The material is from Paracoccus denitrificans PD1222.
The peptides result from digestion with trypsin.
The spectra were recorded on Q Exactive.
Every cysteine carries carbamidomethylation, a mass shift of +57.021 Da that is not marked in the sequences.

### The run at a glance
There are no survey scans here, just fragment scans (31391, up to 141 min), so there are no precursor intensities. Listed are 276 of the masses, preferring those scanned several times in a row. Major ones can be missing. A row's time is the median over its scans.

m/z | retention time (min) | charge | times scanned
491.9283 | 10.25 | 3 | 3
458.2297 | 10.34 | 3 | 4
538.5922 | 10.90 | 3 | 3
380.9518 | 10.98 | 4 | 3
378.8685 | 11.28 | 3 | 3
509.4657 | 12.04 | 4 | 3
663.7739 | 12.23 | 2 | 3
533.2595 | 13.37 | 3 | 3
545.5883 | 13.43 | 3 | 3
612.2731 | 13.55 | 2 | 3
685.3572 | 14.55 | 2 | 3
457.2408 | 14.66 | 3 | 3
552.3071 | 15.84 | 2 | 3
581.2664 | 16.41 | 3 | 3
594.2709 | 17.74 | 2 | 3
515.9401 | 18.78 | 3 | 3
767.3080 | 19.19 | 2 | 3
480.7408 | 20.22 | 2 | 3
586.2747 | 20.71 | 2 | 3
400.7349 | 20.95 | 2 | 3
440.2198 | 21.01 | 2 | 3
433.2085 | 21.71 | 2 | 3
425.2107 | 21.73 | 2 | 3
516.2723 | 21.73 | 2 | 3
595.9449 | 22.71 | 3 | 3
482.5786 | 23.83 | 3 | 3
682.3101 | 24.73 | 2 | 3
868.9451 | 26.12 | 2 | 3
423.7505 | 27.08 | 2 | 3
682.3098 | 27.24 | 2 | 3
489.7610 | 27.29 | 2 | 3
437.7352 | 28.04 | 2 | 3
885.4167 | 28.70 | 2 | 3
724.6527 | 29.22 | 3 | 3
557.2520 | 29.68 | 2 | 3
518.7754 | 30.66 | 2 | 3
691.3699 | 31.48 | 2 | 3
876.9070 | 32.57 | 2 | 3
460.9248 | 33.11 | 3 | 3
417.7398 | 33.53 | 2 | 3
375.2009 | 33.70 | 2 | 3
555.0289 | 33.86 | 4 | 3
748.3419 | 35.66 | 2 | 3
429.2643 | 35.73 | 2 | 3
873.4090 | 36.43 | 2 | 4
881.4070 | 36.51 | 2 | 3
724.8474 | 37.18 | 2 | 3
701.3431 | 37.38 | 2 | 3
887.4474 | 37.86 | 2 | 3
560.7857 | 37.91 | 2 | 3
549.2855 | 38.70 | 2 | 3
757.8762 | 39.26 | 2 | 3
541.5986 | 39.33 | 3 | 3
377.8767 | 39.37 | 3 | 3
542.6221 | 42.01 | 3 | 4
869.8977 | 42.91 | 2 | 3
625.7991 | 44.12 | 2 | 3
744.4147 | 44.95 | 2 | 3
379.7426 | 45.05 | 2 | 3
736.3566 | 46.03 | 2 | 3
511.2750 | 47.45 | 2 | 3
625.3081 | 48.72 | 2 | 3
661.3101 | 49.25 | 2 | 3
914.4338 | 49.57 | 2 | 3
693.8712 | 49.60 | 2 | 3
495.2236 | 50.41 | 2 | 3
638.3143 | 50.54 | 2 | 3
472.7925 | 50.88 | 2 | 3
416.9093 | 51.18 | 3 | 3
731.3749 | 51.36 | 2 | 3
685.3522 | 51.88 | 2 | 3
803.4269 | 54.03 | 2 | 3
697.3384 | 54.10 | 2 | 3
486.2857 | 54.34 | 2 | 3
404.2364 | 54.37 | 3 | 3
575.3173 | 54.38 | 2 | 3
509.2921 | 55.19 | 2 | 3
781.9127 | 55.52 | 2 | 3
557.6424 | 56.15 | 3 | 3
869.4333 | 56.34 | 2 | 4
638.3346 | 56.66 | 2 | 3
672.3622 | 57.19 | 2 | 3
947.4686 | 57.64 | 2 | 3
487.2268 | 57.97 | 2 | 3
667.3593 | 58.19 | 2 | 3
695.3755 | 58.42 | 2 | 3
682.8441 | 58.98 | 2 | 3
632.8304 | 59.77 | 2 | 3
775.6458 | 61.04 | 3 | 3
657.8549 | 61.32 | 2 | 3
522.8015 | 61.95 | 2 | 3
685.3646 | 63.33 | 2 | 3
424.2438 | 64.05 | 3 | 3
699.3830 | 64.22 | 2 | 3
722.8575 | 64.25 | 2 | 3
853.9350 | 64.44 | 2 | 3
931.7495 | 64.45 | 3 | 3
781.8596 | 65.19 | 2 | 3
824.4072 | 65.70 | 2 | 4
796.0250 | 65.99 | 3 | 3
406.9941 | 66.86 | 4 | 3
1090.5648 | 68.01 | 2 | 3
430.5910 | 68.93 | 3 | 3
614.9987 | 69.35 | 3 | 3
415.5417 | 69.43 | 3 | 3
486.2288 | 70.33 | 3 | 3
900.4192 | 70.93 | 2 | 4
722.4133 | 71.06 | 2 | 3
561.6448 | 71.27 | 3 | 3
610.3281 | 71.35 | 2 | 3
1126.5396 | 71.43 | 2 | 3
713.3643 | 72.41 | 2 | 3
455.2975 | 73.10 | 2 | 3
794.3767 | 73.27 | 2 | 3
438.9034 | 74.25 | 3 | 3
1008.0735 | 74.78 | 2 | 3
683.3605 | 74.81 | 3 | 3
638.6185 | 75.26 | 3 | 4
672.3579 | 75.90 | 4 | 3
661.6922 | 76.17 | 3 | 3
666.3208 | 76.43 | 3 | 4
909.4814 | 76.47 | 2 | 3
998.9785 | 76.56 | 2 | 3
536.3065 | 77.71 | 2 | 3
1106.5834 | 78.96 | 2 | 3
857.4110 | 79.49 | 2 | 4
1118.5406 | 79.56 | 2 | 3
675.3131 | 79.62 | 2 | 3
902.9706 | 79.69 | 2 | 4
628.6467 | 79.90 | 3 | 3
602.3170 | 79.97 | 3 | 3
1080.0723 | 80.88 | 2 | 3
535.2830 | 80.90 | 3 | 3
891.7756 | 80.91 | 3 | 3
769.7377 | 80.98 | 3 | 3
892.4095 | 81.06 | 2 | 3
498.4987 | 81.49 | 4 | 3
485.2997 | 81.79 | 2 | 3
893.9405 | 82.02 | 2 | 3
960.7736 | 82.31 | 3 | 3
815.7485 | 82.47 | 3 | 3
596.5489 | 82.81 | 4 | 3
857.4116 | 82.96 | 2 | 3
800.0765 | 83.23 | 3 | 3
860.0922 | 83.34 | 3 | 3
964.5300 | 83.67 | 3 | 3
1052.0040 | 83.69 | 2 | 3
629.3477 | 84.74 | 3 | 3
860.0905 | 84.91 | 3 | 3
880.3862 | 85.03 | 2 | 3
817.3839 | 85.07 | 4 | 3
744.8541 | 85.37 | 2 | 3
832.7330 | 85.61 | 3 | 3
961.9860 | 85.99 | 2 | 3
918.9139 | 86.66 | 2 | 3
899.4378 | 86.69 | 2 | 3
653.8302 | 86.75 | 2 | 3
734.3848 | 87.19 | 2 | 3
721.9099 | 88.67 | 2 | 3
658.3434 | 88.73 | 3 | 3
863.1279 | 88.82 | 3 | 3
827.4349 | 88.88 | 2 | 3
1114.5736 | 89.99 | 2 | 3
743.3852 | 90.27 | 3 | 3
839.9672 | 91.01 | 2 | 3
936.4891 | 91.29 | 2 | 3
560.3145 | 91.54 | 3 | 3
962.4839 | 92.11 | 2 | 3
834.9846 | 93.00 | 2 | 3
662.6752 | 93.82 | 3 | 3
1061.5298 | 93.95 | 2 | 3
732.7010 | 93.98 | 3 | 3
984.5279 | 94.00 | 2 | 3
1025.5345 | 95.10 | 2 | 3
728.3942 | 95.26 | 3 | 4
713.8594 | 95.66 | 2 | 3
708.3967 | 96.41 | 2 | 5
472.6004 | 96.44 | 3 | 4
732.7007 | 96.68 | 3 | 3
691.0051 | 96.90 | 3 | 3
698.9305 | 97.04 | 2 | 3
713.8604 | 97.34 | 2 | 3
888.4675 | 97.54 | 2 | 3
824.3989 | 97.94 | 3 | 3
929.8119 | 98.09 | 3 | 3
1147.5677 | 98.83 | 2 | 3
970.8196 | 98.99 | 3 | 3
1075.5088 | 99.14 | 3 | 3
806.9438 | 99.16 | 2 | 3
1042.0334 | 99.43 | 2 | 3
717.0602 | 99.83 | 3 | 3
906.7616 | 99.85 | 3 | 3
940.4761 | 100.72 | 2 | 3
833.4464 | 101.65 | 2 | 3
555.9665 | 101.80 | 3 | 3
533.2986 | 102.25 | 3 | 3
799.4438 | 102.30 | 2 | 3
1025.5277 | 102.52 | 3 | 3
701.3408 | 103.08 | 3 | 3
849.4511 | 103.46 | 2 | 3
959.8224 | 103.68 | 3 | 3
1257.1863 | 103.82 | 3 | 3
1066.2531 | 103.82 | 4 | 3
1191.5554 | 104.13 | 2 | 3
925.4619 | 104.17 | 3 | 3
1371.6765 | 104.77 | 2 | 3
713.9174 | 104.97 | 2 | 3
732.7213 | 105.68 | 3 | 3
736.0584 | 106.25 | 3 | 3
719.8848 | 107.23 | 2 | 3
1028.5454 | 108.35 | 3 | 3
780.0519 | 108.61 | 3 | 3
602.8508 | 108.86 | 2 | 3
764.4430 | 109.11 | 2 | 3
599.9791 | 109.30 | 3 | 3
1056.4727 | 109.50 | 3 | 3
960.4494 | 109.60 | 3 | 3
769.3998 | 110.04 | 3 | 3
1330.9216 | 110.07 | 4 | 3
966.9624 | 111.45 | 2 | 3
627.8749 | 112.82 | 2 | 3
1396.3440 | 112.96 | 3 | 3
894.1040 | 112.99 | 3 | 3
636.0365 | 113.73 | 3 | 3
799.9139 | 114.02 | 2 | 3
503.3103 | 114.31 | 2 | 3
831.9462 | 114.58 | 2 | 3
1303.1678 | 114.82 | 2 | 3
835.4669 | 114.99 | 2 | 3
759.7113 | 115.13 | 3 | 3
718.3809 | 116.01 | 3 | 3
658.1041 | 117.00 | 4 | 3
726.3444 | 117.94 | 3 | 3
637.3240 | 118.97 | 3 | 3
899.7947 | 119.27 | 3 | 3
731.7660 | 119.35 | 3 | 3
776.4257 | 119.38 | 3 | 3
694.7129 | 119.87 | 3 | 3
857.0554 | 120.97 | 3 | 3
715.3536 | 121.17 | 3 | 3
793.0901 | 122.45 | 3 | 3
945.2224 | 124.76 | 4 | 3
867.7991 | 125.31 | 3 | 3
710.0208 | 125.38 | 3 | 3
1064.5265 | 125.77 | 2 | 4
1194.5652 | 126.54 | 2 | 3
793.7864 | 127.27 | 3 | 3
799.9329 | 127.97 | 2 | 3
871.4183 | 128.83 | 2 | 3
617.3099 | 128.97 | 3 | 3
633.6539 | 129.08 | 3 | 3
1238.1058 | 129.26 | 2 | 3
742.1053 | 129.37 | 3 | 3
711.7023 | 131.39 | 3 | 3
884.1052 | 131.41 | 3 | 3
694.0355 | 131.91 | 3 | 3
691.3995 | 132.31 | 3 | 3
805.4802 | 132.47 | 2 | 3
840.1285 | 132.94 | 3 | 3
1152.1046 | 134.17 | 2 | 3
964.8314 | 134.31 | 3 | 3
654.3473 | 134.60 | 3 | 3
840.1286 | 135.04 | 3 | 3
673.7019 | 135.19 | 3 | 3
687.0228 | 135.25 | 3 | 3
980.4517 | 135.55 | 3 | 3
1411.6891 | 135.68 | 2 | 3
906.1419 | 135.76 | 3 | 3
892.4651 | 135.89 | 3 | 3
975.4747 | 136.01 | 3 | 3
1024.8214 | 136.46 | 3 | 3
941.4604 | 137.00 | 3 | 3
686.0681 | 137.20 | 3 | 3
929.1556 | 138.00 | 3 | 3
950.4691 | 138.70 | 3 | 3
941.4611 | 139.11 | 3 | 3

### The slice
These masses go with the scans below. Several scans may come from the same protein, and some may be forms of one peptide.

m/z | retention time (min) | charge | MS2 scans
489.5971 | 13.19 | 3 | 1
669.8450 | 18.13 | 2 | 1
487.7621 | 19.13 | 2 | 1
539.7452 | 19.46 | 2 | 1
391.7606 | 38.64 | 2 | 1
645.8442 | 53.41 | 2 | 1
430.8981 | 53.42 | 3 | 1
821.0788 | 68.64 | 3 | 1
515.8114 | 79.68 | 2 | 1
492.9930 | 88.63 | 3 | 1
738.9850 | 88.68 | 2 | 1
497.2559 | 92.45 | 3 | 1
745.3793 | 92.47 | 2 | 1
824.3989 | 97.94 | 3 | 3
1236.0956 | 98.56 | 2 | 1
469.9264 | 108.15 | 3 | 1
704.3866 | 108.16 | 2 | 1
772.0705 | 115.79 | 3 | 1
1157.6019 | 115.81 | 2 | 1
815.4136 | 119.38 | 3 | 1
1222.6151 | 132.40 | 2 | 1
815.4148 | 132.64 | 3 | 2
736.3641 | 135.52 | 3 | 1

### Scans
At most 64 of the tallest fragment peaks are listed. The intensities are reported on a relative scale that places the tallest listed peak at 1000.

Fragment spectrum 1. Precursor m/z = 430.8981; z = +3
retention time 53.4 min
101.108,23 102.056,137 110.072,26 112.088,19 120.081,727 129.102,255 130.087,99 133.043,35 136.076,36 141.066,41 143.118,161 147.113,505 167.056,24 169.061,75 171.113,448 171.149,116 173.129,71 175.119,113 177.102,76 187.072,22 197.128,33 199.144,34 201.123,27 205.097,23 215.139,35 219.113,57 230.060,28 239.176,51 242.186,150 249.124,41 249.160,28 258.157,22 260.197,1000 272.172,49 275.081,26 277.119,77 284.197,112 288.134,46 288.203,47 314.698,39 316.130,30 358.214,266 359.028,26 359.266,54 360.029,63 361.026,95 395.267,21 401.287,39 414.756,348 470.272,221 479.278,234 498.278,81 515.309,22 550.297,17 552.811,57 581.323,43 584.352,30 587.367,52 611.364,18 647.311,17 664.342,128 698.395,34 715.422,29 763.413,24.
Peak labels: 175.12 [y1] | 272.17 [y2] | 515.31 [y4] | 258.16 [y4 2+] | 314.70 [y5 2+] | 715.42 [y6] | 358.21 [y6 2+] | 414.76 [y7 2+] | 479.28 [y8 2+] | 552.81 [y9 2+] | 581.32 [y10 2+] | 187.07 [b2] | 498.28 [y4-NH3] | 611.36 [y5-NH3] | 698.40 [y6-NH3] | 470.27 [y8-H2O 2+] | 169.06 [b2-H2O] | 316.13 [b3-H2O] | 102.06 [a1] | 112.09 [R-NH3 immonium] | 120.08 [F immonium]
Putative peptide: EGFELSISRPR
Estimated probability: 0.99

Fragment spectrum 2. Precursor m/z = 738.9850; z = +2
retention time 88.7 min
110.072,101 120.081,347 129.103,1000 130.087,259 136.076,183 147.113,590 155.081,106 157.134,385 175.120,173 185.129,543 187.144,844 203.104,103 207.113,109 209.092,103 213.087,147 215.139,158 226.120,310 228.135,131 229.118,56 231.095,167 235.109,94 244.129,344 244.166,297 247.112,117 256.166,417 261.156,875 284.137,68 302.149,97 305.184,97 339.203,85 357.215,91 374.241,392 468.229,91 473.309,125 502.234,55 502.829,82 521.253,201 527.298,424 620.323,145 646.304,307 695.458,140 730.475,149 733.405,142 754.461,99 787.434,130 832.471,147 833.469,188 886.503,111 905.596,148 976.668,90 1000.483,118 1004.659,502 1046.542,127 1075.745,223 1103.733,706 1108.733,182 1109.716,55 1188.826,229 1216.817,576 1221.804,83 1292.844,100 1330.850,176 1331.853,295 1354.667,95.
Peak labels: 147.11 [y1] | 261.16 [y2] | 374.24 [y3] | 473.31 [y4] | 1221.80 [y11] | 1292.84 [y12] | 185.13 [b2] | 256.17 [b3] | 695.46 [b7] | 905.60 [b9] | 1004.66 [b10] | 1103.73 [b11] | 1216.82 [b12] | 1330.85 [b13] | 129.10 [y1-H2O] | 130.09 [y1-NH3] | 244.13 [y2-NH3] | 357.22 [y3-NH3] | 157.13 [a2] | 976.67 [a10] | 1188.83 [a12] | 730.48 [p-NH3 2+] | 228.14 [int(LN)]
Putative peptide: ALALGLRPIVVLNK
Estimated probability: 0.99

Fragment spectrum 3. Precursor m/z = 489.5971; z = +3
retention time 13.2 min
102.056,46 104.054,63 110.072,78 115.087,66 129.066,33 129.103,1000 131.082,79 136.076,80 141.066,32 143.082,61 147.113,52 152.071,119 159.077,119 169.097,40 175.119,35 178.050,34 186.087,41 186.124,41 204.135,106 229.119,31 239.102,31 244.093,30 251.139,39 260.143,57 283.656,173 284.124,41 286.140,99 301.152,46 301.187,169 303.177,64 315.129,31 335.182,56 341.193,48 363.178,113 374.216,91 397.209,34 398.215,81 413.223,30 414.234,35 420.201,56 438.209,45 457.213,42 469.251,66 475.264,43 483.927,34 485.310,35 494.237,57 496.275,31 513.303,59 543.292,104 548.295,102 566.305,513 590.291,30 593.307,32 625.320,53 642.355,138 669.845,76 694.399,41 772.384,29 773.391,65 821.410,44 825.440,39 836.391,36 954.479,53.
Peak labels: 147.11 [y1] | 204.14 [y2] | 341.19 [y3] | 398.22 [y4] | 469.25 [y5] | 566.31 [y6] | 283.66 [y6 2+] | 694.40 [y7] | 825.44 [y8] | 413.22 [y8 2+] | 954.48 [y9] | 669.85 [y13 2+] | 186.12 [b2] | 301.15 [b3] | 414.23 [b4] | 513.30 [b5] | 773.39 [b7] | 129.10 [y1-H2O] | 169.10 [b2-NH3] | 284.12 [b3-NH3] | 397.21 [b4-NH3] | 496.28 [b5-NH3] | 625.32 [b6-NH3] | 485.31 [a5] | 483.93 [p-NH3 3+] | 286.14 [int(GDL)] | 363.18 [int(PAGH)] | 420.20 [int(PAGHG)] | 102.06 [E immonium] | 104.05 [M immonium] | 110.07 [H immonium]
Putative peptide: KGDLVEMKPAGHGK
Estimated probability: 0.99
Further peaks fit a co-eluting peptide: AAGDAVTAM[Oxidation]R, 2+, precursor 489.73. Ions: 143.08 [b2] | 175.12 [y1] | 315.13 [b4] | 494.24 [y4] | 593.31 [y5] | 836.39 [y8]

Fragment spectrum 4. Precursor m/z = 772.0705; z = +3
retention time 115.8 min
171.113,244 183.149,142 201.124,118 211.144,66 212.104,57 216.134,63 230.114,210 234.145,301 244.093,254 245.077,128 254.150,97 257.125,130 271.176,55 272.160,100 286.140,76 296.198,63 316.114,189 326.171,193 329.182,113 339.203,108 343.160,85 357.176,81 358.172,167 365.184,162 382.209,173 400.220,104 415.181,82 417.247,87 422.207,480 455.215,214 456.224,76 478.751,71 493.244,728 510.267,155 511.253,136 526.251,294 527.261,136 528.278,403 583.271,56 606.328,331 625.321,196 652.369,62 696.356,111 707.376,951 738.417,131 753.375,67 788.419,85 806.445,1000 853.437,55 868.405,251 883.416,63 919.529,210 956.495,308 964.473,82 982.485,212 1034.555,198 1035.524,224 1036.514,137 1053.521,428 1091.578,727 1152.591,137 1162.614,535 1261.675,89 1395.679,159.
Peak labels: 234.15 [y2] | 365.18 [y3] | 422.21 [y4] | 493.24 [y5] | 606.33 [y6] | 707.38 [y7] | 806.45 [y8] | 919.53 [y9] | 1034.56 [y10] | 1091.58 [y11] | 1162.61 [y12] | 1261.68 [y13] | 171.11 [b2] | 272.16 [b3] | 400.22 [b4] | 528.28 [b5] | 738.42 [b7] | 853.44 [b8] | 982.49 [b9] | 1053.52 [b10] | 1152.59 [b11] | 1395.68 [b14] | 216.13 [y2-H2O] | 254.15 [b3-H2O] | 382.21 [b4-H2O] | 510.27 [b5-H2O] | 511.25 [b5-NH3] | 964.47 [b9-H2O] | 183.15 [int(PI-CO)] | 201.12 [int(VT)] | 211.14 [int(PI)] | 212.10 [int(TQ-H2O)] | 230.11 [int(TQ)] | 244.09 [int(AGD)] | 245.08 [int(DE)] | 257.13 [int(QQ)] | 286.14 [int(GDI)] | 316.11 [int(DEA)] | 326.17 [int(PID)] | 339.20 [int(QPI)] | 343.16 [int(VAGD)] | 357.18 [int(AGDI)] | 358.17 [int(TQQ)] | 415.18 [int(DEAV)] | 455.22 [int(PIDE)] | 526.25 [int(PIDEA)] | 625.32 [int(PIDEAV)]
Putative peptide: GLTQQPIDEAVAGDIVTIAGMSK
Estimated probability: 0.99

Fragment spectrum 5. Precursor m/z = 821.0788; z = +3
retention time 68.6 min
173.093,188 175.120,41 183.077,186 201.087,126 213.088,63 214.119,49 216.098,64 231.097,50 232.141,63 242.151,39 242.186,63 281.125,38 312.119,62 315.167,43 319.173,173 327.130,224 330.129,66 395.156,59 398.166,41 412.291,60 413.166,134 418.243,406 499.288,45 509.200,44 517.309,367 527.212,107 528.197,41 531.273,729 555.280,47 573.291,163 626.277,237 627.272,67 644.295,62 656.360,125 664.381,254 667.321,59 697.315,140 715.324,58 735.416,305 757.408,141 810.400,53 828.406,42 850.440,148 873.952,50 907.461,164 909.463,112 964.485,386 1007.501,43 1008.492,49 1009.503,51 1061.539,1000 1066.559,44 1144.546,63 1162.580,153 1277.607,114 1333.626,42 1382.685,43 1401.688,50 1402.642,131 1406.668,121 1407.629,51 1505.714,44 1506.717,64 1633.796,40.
Peak labels: 175.12 [y1] | 232.14 [y2] | 319.17 [y3] | 418.24 [y4] | 517.31 [y5] | 664.38 [y6] | 735.42 [y7] | 850.44 [y8] | 907.46 [y9] | 964.49 [y10] | 1061.54 [y11] | 531.27 [y11 2+] | 1162.58 [y12] | 1277.61 [y13] | 1406.67 [y14] | 1505.71 [y15] | 1633.80 [y16] | 873.95 [y17 2+] | 909.46 [y18 2+] | 1066.56 [y21 2+] | 201.09 [b2] | 330.13 [b3] | 644.30 [b6] | 715.32 [b7] | 828.41 [b8] | 573.29 [y12-NH3 2+] | 1007.50 [y20-NH3 2+] | 183.08 [b2-H2O] | 312.12 [b3-H2O] | 413.17 [b4-H2O] | 527.21 [b5-H2O] | 528.20 [b5-NH3] | 626.28 [b6-H2O] | 627.27 [b6-NH3] | 697.32 [b7-H2O] | 810.40 [b8-H2O] | 1382.69 [b13-H2O] | 173.09 [a2] | 213.09 [int(ET-H2O)] | 214.12 [int(NV)] | 216.10 [int(TN)] | 231.10 [int(ET)] | 242.19 [int(IK)] | 315.17 [int(TNV)] | 327.13 [int(PGGD)] | 398.17 [int(PGGDA)] | 412.29 [int(VAIK)] | 1506.72 [y15 13C]
Putative peptide: EAETNVAIKVEDTPGGDAFVVSGR
Estimated probability: 0.99

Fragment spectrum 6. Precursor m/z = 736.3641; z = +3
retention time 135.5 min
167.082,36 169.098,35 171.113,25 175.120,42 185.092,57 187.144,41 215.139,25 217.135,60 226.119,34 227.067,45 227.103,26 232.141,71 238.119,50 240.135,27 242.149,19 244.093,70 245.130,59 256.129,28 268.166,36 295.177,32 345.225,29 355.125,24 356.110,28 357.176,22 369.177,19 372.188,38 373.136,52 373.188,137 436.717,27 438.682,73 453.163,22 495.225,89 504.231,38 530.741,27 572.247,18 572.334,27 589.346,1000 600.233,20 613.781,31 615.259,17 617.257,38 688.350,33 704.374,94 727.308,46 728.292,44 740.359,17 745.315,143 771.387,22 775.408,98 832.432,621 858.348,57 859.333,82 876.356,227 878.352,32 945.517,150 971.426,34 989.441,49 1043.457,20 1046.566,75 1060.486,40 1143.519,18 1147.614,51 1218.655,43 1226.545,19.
Peak labels: 175.12 [y1] | 232.14 [y2] | 345.23 [y3] | 589.35 [y5] | 295.18 [y5 2+] | 704.37 [y6] | 775.41 [y7] | 832.43 [y8] | 945.52 [y9] | 1046.57 [y10] | 1147.61 [y11] | 1218.66 [y12] | 244.09 [b2] | 373.14 [b3] | 617.26 [b5] | 745.32 [b6] | 876.36 [b7] | 989.44 [b8] | 1060.49 [b9] | 227.07 [b2-NH3] | 355.13 [b3-H2O] | 356.11 [b3-NH3] | 453.16 [b4-NH3] | 600.23 [b5-NH3] | 727.31 [b6-H2O] | 728.29 [b6-NH3] | 858.35 [b7-H2O] | 859.33 [b7-NH3] | 971.43 [b8-H2O] | 1043.46 [b9-NH3] | 1143.52 [b10-H2O] | 171.11 [int(LG)] | 187.14 [int(TL-CO)] | 215.14 [int(TL)] | 217.14 [int(PF-CO)] | 227.10 [int(EP)] | 242.15 [int(LGA)] | 245.13 [int(PF)] | 357.18 [int(LGAD)] | 373.19 [int(PFQ)] | 504.23 [int(PFQM)] | 688.35 [int(PFQMLA)]
Putative peptide: QDEPFQMLATTLGADPFIGR
Estimated probability: 0.99

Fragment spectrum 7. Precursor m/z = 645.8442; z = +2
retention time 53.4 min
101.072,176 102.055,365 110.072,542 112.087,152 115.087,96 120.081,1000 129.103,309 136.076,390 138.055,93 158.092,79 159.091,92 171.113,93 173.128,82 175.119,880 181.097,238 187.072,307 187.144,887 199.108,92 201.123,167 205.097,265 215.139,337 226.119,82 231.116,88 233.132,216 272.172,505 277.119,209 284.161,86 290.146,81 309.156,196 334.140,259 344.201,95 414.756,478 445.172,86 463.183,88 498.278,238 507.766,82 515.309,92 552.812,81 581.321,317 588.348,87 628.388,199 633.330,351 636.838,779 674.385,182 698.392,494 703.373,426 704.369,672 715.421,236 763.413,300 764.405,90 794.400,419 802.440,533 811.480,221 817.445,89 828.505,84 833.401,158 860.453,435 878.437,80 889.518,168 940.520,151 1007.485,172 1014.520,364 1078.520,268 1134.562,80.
Same neutral mass as scan 1, in a different charge state and at about the same time. Recurring here: that scan's b2, y1, y2, y4, y6, y7 2+, y9 2+ and y10 2+.
Peak labels: 175.12 [y1] | 272.17 [y2] | 515.31 [y4] | 628.39 [y5] | 715.42 [y6] | 828.51 [y7] | 414.76 [y7 2+] | 552.81 [y9 2+] | 581.32 [y10 2+] | 187.07 [b2] | 334.14 [b3] | 463.18 [b4] | 158.09 [y1-NH3] | 498.28 [y4-NH3] | 698.39 [y6-NH3] | 811.48 [y7-NH3] | 940.52 [y8-NH3] | 445.17 [b4-H2O] | 102.06 [a1] | 636.84 [p-H2O 2+] | 173.13 [int(LS-CO)] | 201.12 [int(LS)] | 205.10 [int(GF)] | 277.12 [int(FE)] | 112.09 [R-NH3 immonium] | 120.08 [F immonium]
Putative peptide: EGFELSISRPR
Estimated probability: 0.99

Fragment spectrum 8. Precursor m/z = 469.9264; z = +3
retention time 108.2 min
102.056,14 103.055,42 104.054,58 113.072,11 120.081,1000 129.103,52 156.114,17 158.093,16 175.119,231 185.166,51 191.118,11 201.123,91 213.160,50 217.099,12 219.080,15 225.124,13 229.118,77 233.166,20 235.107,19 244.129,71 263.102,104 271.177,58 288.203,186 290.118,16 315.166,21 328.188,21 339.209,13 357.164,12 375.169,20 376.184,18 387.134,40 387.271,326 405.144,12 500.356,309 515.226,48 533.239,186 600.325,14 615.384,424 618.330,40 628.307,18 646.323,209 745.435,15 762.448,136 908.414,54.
Peak labels: 175.12 [y1] | 288.20 [y2] | 387.27 [y3] | 500.36 [y4] | 615.38 [y5] | 762.45 [y6] | 244.13 [b2] | 375.17 [b3] | 533.24 [b5] | 646.32 [b6] | 908.41 [b8] | 158.09 [y1-NH3] | 271.18 [y2-NH3] | 515.23 [b5-H2O] | 628.31 [b6-H2O] | 618.33 [a6] | 185.17 [int(LV-CO)] | 201.12 [int(DL-CO)] | 213.16 [int(LV)] | 219.08 [int(MS)] | 229.12 [int(DL)] | 235.11 [int(FD-CO)] | 263.10 [int(FD)] | 290.12 [int(MSA)] | 328.19 [int(DLV)] | 376.18 [int(LFD)] | 405.14 [int(DMSA)] | 104.05 [M immonium] | 120.08 [F immonium]
Putative peptide: KDMSALFDLVLR
Estimated probability: 0.99

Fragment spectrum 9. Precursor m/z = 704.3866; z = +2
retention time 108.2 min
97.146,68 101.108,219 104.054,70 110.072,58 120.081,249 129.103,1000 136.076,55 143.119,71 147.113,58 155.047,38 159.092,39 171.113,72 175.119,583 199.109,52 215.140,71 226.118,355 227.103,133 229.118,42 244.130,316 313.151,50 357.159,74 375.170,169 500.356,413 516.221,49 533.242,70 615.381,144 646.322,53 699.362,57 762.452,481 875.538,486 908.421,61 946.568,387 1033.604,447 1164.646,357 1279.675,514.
Same neutral mass as scan 8, in a different charge state and at about the same time. Shared peaks include scan 8's b3, b5, b6, b8, y1, y4, y5 and y6.
Peak labels: 175.12 [y1] | 500.36 [y4] | 615.38 [y5] | 762.45 [y6] | 875.54 [y7] | 946.57 [y8] | 1033.60 [y9] | 1164.65 [y10] | 1279.68 [y11] | 244.13 [b2] | 375.17 [b3] | 533.24 [b5] | 646.32 [b6] | 908.42 [b8] | 226.12 [b2-H2O] | 227.10 [b2-NH3] | 357.16 [b3-H2O] | 101.11 [a1] | 229.12 [int(DL)] | 104.05 [M immonium] | 120.08 [F immonium]
Putative peptide: KDMSALFDLVLR
Estimated probability: 0.99

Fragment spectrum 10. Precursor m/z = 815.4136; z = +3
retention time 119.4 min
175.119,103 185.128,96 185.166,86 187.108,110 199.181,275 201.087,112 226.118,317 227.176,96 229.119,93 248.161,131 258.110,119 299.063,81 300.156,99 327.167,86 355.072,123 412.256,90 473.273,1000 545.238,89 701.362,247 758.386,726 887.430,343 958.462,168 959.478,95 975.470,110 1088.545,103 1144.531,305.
Peak labels: 248.16 [y2] | 473.27 [y4] | 701.36 [y6] | 758.39 [y7] | 887.43 [y8] | 958.46 [y9] | 1144.53 [y11] | 227.18 [b2] | 975.47 [b9] | 1088.55 [b10] | 199.18 [a2] | 201.09 [int(AE)] | 226.12 [int(PQ)] | 258.11 [int(DAA)] | 327.17 [int(PQT)]
Putative peptide: ILSMVDGVCLLVDAAEGPMPQTK
Estimated probability: 0.90

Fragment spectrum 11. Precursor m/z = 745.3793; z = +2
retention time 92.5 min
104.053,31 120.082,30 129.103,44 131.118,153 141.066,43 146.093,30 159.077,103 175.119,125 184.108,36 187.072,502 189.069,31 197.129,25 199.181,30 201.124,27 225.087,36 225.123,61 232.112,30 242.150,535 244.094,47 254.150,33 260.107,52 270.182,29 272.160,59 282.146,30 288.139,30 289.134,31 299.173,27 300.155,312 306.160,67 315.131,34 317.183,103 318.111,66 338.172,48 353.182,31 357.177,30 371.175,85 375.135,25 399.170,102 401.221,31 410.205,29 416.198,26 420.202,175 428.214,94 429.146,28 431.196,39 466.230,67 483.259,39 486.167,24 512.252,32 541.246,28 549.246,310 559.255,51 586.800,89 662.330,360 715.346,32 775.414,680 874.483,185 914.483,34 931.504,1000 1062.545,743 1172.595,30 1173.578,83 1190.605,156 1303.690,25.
Peak labels: 175.12 [y1] | 306.16 [y2] | 420.20 [y3] | 549.25 [y4] | 662.33 [y5] | 775.41 [y6] | 874.48 [y7] | 931.50 [y8] | 1062.55 [y9] | 1190.61 [y10] | 1303.69 [y11] | 187.07 [b2] | 300.16 [b3] | 428.21 [b4] | 559.26 [b5] | 715.35 [b7] | 289.13 [y2-NH3] | 914.48 [y8-NH3] | 1172.60 [y10-H2O] | 1173.58 [y10-NH3] | 586.80 [y10-H2O 2+] | 282.15 [b3-H2O] | 410.21 [b4-H2O] | 541.25 [b5-H2O] | 159.08 [a2] | 272.16 [a3] | 189.07 [int(MG)] | 232.11 [int(QM-CO)] | 242.15 [int(LQ)] | 244.09 [int(EN)] | 260.11 [int(QM)] | 270.18 [int(GVL)] | 288.14 [int(MGV)] | 357.18 [int(IEN)] | 375.14 [int(ENM)] | 401.22 [int(MGVL)] | 416.20 [int(QMGV)] | 104.05 [M immonium]
Putative peptide: GELQMGVLIENMR
Estimated probability: 0.99

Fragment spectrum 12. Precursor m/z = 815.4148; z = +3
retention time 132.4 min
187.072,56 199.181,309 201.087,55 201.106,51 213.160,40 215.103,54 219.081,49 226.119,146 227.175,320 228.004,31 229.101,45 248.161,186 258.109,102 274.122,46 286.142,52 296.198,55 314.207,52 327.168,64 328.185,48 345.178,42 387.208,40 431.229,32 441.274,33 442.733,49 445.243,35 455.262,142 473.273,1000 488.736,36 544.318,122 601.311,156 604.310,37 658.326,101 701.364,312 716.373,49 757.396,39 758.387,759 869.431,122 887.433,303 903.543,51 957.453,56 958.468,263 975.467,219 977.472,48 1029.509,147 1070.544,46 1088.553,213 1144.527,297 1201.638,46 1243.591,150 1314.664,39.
The same precursor as scan 10, but 13 min later. The peaks in common include scan 10's b10, y2, y4, y6, y7, y8, y9 and y11.
Peak labels: 248.16 [y2] | 473.27 [y4] | 604.31 [y5] | 701.36 [y6] | 758.39 [y7] | 887.43 [y8] | 958.47 [y9] | 1029.51 [y10] | 1144.53 [y11] | 1243.59 [y12] | 227.18 [b2] | 314.21 [b3] | 445.24 [b4] | 544.32 [b5] | 716.37 [b7] | 975.47 [b9] | 1088.55 [b10] | 1201.64 [b11] | 455.26 [y4-H2O] | 869.43 [y8-H2O] | 296.20 [b3-H2O] | 957.45 [b9-H2O] | 1070.54 [b10-H2O] | 199.18 [a2] | 187.07 [int(DA)] | 201.09 [int(AE)] | 201.11 [int(PM-CO)] | 213.16 [int(LV)] | 215.10 [int(VD)] | 219.08 [int(SM)] | 226.12 [int(PQ)] | 229.10 [int(PM)] | 258.11 [int(DAA)] | 274.12 [int(CL)] | 286.14 [int(VDA)] | 327.17 [int(PQT)] | 328.19 [int(LVD)] | 387.21 [int(CLL)] | 441.27 [int(LLVD)]
Putative peptide: ILSMVDGVCLLVDAAEGPMPQTK
Estimated probability: 0.99

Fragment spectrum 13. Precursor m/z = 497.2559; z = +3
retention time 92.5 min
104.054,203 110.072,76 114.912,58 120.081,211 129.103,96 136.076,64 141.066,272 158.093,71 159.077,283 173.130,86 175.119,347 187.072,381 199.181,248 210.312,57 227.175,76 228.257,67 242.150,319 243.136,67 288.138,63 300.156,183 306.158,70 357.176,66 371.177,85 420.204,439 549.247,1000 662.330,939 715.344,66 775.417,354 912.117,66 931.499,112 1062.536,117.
Same neutral mass as scan 11, at another charge and at about the same time. Recurring here: that scan's y1, y2, y3, y4, y5, y6, y8 and y9.
Peak labels: 175.12 [y1] | 306.16 [y2] | 420.20 [y3] | 549.25 [y4] | 662.33 [y5] | 775.42 [y6] | 931.50 [y8] | 1062.54 [y9] | 187.07 [b2] | 300.16 [b3] | 715.34 [b7] | 158.09 [y1-NH3] | 159.08 [a2] | 199.18 [int(LI-CO)] | 227.18 [int(LI)] | 242.15 [int(LQ)] | 243.14 [int(EL)] | 288.14 [int(MGV)] | 357.18 [int(IEN)] | 104.05 [M immonium]
Putative peptide: GELQMGVLIENMR
Estimated probability: 0.99

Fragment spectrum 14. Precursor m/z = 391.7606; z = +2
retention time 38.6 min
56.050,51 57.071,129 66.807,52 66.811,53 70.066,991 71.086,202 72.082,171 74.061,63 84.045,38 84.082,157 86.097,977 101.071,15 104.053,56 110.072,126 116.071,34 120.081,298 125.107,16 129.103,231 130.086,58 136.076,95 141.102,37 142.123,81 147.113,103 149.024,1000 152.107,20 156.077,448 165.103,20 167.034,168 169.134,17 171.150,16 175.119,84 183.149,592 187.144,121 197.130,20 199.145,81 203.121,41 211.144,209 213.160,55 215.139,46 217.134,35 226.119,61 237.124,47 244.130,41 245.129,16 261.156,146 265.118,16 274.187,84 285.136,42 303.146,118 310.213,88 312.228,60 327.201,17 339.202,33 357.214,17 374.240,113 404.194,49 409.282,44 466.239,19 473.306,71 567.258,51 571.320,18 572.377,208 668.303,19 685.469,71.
Compared with scan 2, this peptide measures about 694.45 Da lighter. Shared peaks include scan 2's y1, y2, y3 and y4. Shifted by that mass: that scan's b9 to 211.14 (b2 here), b10 to 310.21 (b3 here), b11 to 409.28 (b4 here).
Peak labels: 147.11 [y1] | 261.16 [y2] | 374.24 [y3] | 473.31 [y4] | 572.38 [y5] | 685.47 [y6] | 211.14 [b2] | 310.21 [b3] | 409.28 [b4] | 129.10 [y1-H2O] | 130.09 [y1-NH3] | 244.13 [y2-NH3] | 357.21 [y3-NH3] | 183.15 [a2] | 171.15 [int(VV-CO)] | 199.15 [int(VV)] | 213.16 [int(IV)] | 312.23 [int(IVV)] | 327.20 [int(VLN)] | 70.07 [P immonium] | 72.08 [V immonium] | 84.08 [K-NH3 immonium] | 86.10 [L/I immonium]
Putative peptide: PIVVLNK
Estimated probability: 0.99

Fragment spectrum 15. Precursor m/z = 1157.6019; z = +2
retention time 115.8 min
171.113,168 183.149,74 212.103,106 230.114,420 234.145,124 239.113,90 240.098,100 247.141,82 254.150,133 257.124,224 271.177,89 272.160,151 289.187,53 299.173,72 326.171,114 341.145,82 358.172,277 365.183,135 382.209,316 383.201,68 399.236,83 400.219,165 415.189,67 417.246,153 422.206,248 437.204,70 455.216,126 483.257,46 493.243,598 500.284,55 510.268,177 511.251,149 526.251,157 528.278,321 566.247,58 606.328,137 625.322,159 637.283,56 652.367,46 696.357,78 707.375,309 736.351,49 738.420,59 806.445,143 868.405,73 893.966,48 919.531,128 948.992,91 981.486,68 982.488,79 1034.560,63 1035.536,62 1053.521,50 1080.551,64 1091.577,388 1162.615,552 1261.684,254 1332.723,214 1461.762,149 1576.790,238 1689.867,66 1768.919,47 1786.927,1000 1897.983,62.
The same neutral mass as scan 4, at another charge and at about the same time. Recurring here: that scan's y6, y7, y8, y9, y10, y11, y12 and y13.
Peak labels: 234.15 [y2] | 365.18 [y3] | 422.21 [y4] | 493.24 [y5] | 606.33 [y6] | 707.38 [y7] | 806.45 [y8] | 919.53 [y9] | 1034.56 [y10] | 1091.58 [y11] | 1162.62 [y12] | 1261.68 [y13] | 1332.72 [y14] | 1461.76 [y15] | 1576.79 [y16] | 1689.87 [y17] | 1786.93 [y18] | 893.97 [y18 2+] | 171.11 [b2] | 272.16 [b3] | 400.22 [b4] | 528.28 [b5] | 738.42 [b7] | 982.49 [b9] | 1053.52 [b10] | 1768.92 [y18-H2O] | 948.99 [y19-H2O 2+] | 254.15 [b3-H2O] | 382.21 [b4-H2O] | 510.27 [b5-H2O] | 511.25 [b5-NH3] | 500.28 [a5] | 212.10 [int(TQ-H2O)] | 230.11 [int(TQ)] | 257.12 [int(QQ)] | 299.17 [int(AVAG)] | 326.17 [int(PID)] | 358.17 [int(TQQ)] | 455.22 [int(PIDE)] | 526.25 [int(PIDEA)] | 625.32 [int(PIDEAV)]
Putative peptide: GLTQQPIDEAVAGDIVTIAGMSK
Estimated probability: 0.99

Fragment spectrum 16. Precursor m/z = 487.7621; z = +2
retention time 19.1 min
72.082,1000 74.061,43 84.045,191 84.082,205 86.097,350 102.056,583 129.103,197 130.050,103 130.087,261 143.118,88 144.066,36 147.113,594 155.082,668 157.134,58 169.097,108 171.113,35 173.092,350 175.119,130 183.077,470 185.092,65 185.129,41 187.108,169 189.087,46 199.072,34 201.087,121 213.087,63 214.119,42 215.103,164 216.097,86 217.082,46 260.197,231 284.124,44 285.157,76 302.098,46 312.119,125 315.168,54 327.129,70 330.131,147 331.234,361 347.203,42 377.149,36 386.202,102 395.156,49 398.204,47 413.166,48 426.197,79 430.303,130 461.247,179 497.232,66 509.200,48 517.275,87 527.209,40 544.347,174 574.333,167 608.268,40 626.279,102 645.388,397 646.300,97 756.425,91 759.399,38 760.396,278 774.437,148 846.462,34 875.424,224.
Peak labels: 147.11 [y1] | 260.20 [y2] | 331.23 [y3] | 430.30 [y4] | 544.35 [y5] | 645.39 [y6] | 774.44 [y7] | 201.09 [b2] | 330.13 [b3] | 129.10 [y1-H2O] | 130.09 [y1-NH3] | 756.43 [y7-H2O] | 183.08 [b2-H2O] | 312.12 [b3-H2O] | 413.17 [b4-H2O] | 527.21 [b5-H2O] | 626.28 [b6-H2O] | 102.06 [a1] | 173.09 [a2] | 143.12 [int(VA-CO)] | 157.13 [int(AI-CO)] | 171.11 [int(VA)] | 185.13 [int(AI)] | 214.12 [int(NV)] | 216.10 [int(TN)] | 285.16 [int(NVA)] | 315.17 [int(TNV)] | 386.20 [int(TNVA)] | 72.08 [V immonium] | 74.06 [T immonium] | 84.05 [E-H2O immonium] | 84.08 [K-NH3 immonium] | 86.10 [L/I immonium]
Putative peptide: EAETNVAIK
Estimated probability: 0.99
Further peaks fit a co-eluting peptide: VDDALNATR, 2+, precursor 487.75. Ions: 175.12 [y1] | 215.10 [b2] | 347.20 [y3] | 461.25 [y4] | 574.33 [y5] | 760.40 [y7] | 875.42 [y8]

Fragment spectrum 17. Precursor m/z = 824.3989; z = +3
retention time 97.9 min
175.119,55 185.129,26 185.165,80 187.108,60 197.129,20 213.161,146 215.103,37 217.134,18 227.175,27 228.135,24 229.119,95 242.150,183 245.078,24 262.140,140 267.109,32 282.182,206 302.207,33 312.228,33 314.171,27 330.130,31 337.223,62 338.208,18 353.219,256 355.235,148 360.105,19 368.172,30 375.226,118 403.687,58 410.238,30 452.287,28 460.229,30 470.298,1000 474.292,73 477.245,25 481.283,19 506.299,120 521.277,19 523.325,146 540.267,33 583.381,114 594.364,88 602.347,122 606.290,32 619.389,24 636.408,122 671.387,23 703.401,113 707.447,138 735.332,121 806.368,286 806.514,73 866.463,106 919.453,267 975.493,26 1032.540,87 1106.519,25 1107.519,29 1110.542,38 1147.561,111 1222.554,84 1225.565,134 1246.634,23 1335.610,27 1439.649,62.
Peak labels: 262.14 [y2] | 375.23 [y3] | 474.29 [y4] | 602.35 [y6] | 703.40 [y7] | 866.46 [y8] | 1110.54 [y10] | 1225.57 [y11] | 1439.65 [y13] | 267.11 [b2] | 477.25 [b4] | 606.29 [b5] | 735.33 [b6] | 368.17 [b6 2+] | 806.37 [b7] | 403.69 [b7 2+] | 919.45 [b8] | 460.23 [b8 2+] | 1032.54 [b9] | 1147.56 [b10] | 1246.63 [b11] | 228.14 [int(GAV)] | 314.17 [int(EAI)] | 330.13 [int(EEA)] | 360.11 [int(DDE)] | 540.27 [int(PIEEA)]
Putative peptide: HEPIEEAIIDVDDEYTGAVIDK
Estimated probability: 0.99

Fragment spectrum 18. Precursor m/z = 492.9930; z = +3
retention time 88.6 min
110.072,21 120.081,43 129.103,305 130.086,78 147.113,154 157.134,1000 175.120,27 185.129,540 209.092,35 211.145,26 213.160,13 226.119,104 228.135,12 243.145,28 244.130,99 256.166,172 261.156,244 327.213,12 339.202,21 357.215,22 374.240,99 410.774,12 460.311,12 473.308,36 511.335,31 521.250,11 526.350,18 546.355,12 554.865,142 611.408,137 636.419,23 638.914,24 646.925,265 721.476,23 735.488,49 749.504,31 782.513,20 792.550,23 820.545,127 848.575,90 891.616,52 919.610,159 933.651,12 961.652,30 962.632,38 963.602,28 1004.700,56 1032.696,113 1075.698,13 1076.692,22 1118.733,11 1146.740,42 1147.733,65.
Same neutral mass as scan 2, at another charge and at about the same time. Shared peaks include that scan's b2, b3, y1, y2, y3 and y4.
Peak labels: 147.11 [y1] | 261.16 [y2] | 374.24 [y3] | 473.31 [y4] | 782.51 [y7] | 526.35 [y9 2+] | 554.87 [y10 2+] | 611.41 [y11 2+] | 646.93 [y12 2+] | 185.13 [b2] | 256.17 [b3] | 129.10 [y1-H2O] | 130.09 [y1-NH3] | 243.15 [y2-H2O] | 244.13 [y2-NH3] | 357.22 [y3-NH3] | 546.36 [y10-NH3 2+] | 157.13 [a2] | 211.15 [int(PI)] | 213.16 [int(IV)] | 228.14 [int(LN)] | 327.21 [int(GLR)]
Putative peptide: ALALGLRPIVVLNK
Estimated probability: 0.99

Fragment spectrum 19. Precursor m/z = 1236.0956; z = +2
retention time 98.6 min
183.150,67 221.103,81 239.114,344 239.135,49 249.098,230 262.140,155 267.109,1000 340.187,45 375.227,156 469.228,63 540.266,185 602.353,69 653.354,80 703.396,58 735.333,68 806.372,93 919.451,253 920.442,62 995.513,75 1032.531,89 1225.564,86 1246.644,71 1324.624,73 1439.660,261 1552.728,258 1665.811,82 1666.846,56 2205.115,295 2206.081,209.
Same neutral mass as scan 17, at another charge. Recurring here: that scan's b9, b11, y2, y3, y6, y7, y11 and y13.
Peak labels: 262.14 [y2] | 375.23 [y3] | 602.35 [y6] | 703.40 [y7] | 995.51 [y9] | 1225.56 [y11] | 1324.62 [y12] | 1439.66 [y13] | 1552.73 [y14] | 1665.81 [y15] | 2205.12 [y20] | 267.11 [b2] | 735.33 [b6] | 806.37 [b7] | 919.45 [b8] | 1032.53 [b9] | 1246.64 [b11] | 249.10 [b2-H2O] | 239.11 [a2] | 340.19 [int(EPI)] | 469.23 [int(EPIE)] | 540.27 [int(PIEEA)] | 653.35 [int(PIEEAI)]
Putative peptide: HEPIEEAIIDVDDEYTGAVIDK
Estimated probability: 0.99

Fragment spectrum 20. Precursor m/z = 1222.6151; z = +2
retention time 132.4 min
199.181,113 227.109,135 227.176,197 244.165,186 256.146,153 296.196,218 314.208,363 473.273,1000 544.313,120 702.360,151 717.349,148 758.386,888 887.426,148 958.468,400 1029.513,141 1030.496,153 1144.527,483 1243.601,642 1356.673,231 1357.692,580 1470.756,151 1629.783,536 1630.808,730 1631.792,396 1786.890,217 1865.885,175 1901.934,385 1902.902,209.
Same neutral mass as scan 10, in a different charge state, but 13 min later. The peaks in common include that scan's b2, y4, y7, y8, y9 and y11.
Peak labels: 473.27 [y4] | 758.39 [y7] | 887.43 [y8] | 958.47 [y9] | 1029.51 [y10] | 1144.53 [y11] | 1243.60 [y12] | 1356.67 [y13] | 1629.78 [y15] | 227.18 [b2] | 314.21 [b3] | 544.31 [b5] | 296.20 [b3-H2O] | 199.18 [a2]
Putative peptide: ILSMVDGVCLLVDAAEGPMPQTK
Estimated probability: 0.99

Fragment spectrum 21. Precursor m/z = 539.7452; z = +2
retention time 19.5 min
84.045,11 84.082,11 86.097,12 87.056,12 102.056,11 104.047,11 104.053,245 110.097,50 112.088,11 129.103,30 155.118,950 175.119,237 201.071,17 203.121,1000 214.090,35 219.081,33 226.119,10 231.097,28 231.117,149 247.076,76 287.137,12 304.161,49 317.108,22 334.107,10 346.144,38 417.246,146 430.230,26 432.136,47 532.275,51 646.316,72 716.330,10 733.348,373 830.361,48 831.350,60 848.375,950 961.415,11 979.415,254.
Peak labels: 175.12 [y1] | 304.16 [y2] | 417.25 [y3] | 532.28 [y4] | 646.32 [y5] | 733.35 [y6] | 848.38 [y7] | 979.42 [y8] | 231.12 [b2] | 346.14 [b3] | 287.14 [y2-NH3] | 830.36 [y7-H2O] | 831.35 [y7-NH3] | 961.42 [y8-H2O] | 203.12 [a2] | 219.08 [int(MD-CO)] | 247.08 [int(MD)] | 317.11 [int(DSN)] | 334.11 [int(MDS)] | 432.14 [int(DSND)] | 84.05 [E-H2O immonium] | 86.10 [L/I immonium] | 87.06 [N immonium] | 102.06 [E immonium] | 104.05 [M immonium] | 112.09 [R-NH3 immonium]
Putative peptide: VMDSNDIER
Estimated probability: 0.99

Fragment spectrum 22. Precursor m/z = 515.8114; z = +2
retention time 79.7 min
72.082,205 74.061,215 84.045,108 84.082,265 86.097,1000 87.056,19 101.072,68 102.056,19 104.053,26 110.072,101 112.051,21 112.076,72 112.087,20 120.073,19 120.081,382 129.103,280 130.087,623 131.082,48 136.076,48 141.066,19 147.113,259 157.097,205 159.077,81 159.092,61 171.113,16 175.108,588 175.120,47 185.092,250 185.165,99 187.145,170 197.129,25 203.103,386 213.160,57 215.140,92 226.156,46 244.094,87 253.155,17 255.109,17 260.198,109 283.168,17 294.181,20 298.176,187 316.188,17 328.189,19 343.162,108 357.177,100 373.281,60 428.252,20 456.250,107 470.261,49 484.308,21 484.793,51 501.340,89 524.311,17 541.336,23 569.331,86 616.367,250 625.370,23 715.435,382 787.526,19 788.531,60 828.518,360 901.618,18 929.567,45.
Peak labels: 147.11 [y1] | 260.20 [y2] | 373.28 [y3] | 501.34 [y4] | 616.37 [y5] | 715.44 [y6] | 828.52 [y7] | 929.57 [y8] | 203.10 [b2] | 316.19 [b3] | 129.10 [y1-H2O] | 130.09 [y1-NH3] | 185.09 [b2-H2O] | 298.18 [b3-H2O] | 74.06 [a1] | 175.11 [a2] | 185.17 [int(LV-CO)] | 187.15 [int(TL-CO)] | 197.13 [int(TL-H2O)] | 213.16 [int(LV)] | 215.14 [int(TL)] | 244.09 [int(DQ)] | 328.19 [int(LVD)] | 343.16 [int(VDQ)] | 357.18 [int(DQL)] | 470.26 [int(DQLL)] | 72.08 [V immonium] | 84.05 [Q-NH3 immonium] | 84.08 [K-NH3 immonium] | 86.10 [L/I immonium] | 101.07 [Q immonium]
Putative peptide: TTLVDQLLK
Estimated probability: 0.99

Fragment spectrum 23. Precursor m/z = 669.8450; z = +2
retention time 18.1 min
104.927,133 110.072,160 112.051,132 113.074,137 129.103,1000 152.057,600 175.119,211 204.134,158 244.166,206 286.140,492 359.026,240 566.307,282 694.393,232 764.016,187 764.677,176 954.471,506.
Compared with scan 3, the neutral mass is about 128.09 Da lighter. Shared peaks include that scan's y2, y6, y7 and y9. Moved by the same mass: scan 3's b4 to 286.14 (b3 here).
Peak labels: 204.13 [y2] | 566.31 [y6] | 694.39 [y7] | 954.47 [y9] | 286.14 [b3] | 129.10 [y1-H2O] | 110.07 [H immonium]
Putative peptide: GDLVEMKPAGHGK
Estimated probability: 0.90

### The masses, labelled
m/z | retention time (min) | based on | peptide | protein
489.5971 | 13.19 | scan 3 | KGDLVEMKPAGHGK | bipA
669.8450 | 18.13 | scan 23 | GDLVEMKPAGHGK | bipA
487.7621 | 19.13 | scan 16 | EAETNVAIK | bipA
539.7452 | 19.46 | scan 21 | VMDSNDIER | bipA
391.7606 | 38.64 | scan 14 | PIVVLNK | bipA
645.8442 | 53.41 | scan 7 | EGFELSISRPR | bipA
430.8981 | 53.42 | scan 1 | EGFELSISRPR | bipA
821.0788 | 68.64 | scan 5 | EAETNVAIKVEDTPGGDAFVVSGR | bipA
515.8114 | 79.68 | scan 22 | TTLVDQLLK | bipA
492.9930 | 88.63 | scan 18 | ALALGLRPIVVLNK | bipA
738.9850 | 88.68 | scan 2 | ALALGLRPIVVLNK | bipA
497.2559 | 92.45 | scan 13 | GELQMGVLIENMR | bipA
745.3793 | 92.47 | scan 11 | GELQMGVLIENMR | bipA
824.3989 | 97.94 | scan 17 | HEPIEEAIIDVDDEYTGAVIDK | bipA
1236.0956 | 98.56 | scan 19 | HEPIEEAIIDVDDEYTGAVIDK | bipA
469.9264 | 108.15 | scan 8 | KDMSALFDLVLR | bipA
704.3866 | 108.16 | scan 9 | KDMSALFDLVLR | bipA
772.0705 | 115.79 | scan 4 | GLTQQPIDEAVAGDIVTIAGMSK | bipA
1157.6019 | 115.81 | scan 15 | GLTQQPIDEAVAGDIVTIAGMSK | bipA
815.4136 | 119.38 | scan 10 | ILSMVDGVCLLVDAAEGPMPQTK | bipA
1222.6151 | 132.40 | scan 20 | ILSMVDGVCLLVDAAEGPMPQTK | bipA
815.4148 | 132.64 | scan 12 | ILSMVDGVCLLVDAAEGPMPQTK | bipA
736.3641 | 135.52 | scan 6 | QDEPFQMLATTLGADPFIGR | bipA

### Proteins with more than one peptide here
- Scans 1, 2, 3, 4, 5, 6, 7, 8, 9, 10, 11, 12, 13, 14, 15, 16, 17, 18, 19, 20, 21, 22 and 23: 15 peptides of Large ribosomal subunit assembly factor BipA (bipA, A1B997). These scans cover residues 17-25, 40-48, 86-108, 114-127, 179-190, 201-220, 260-282, 339-375, 377-387, 398-419 and 425-438 of its 606 residues.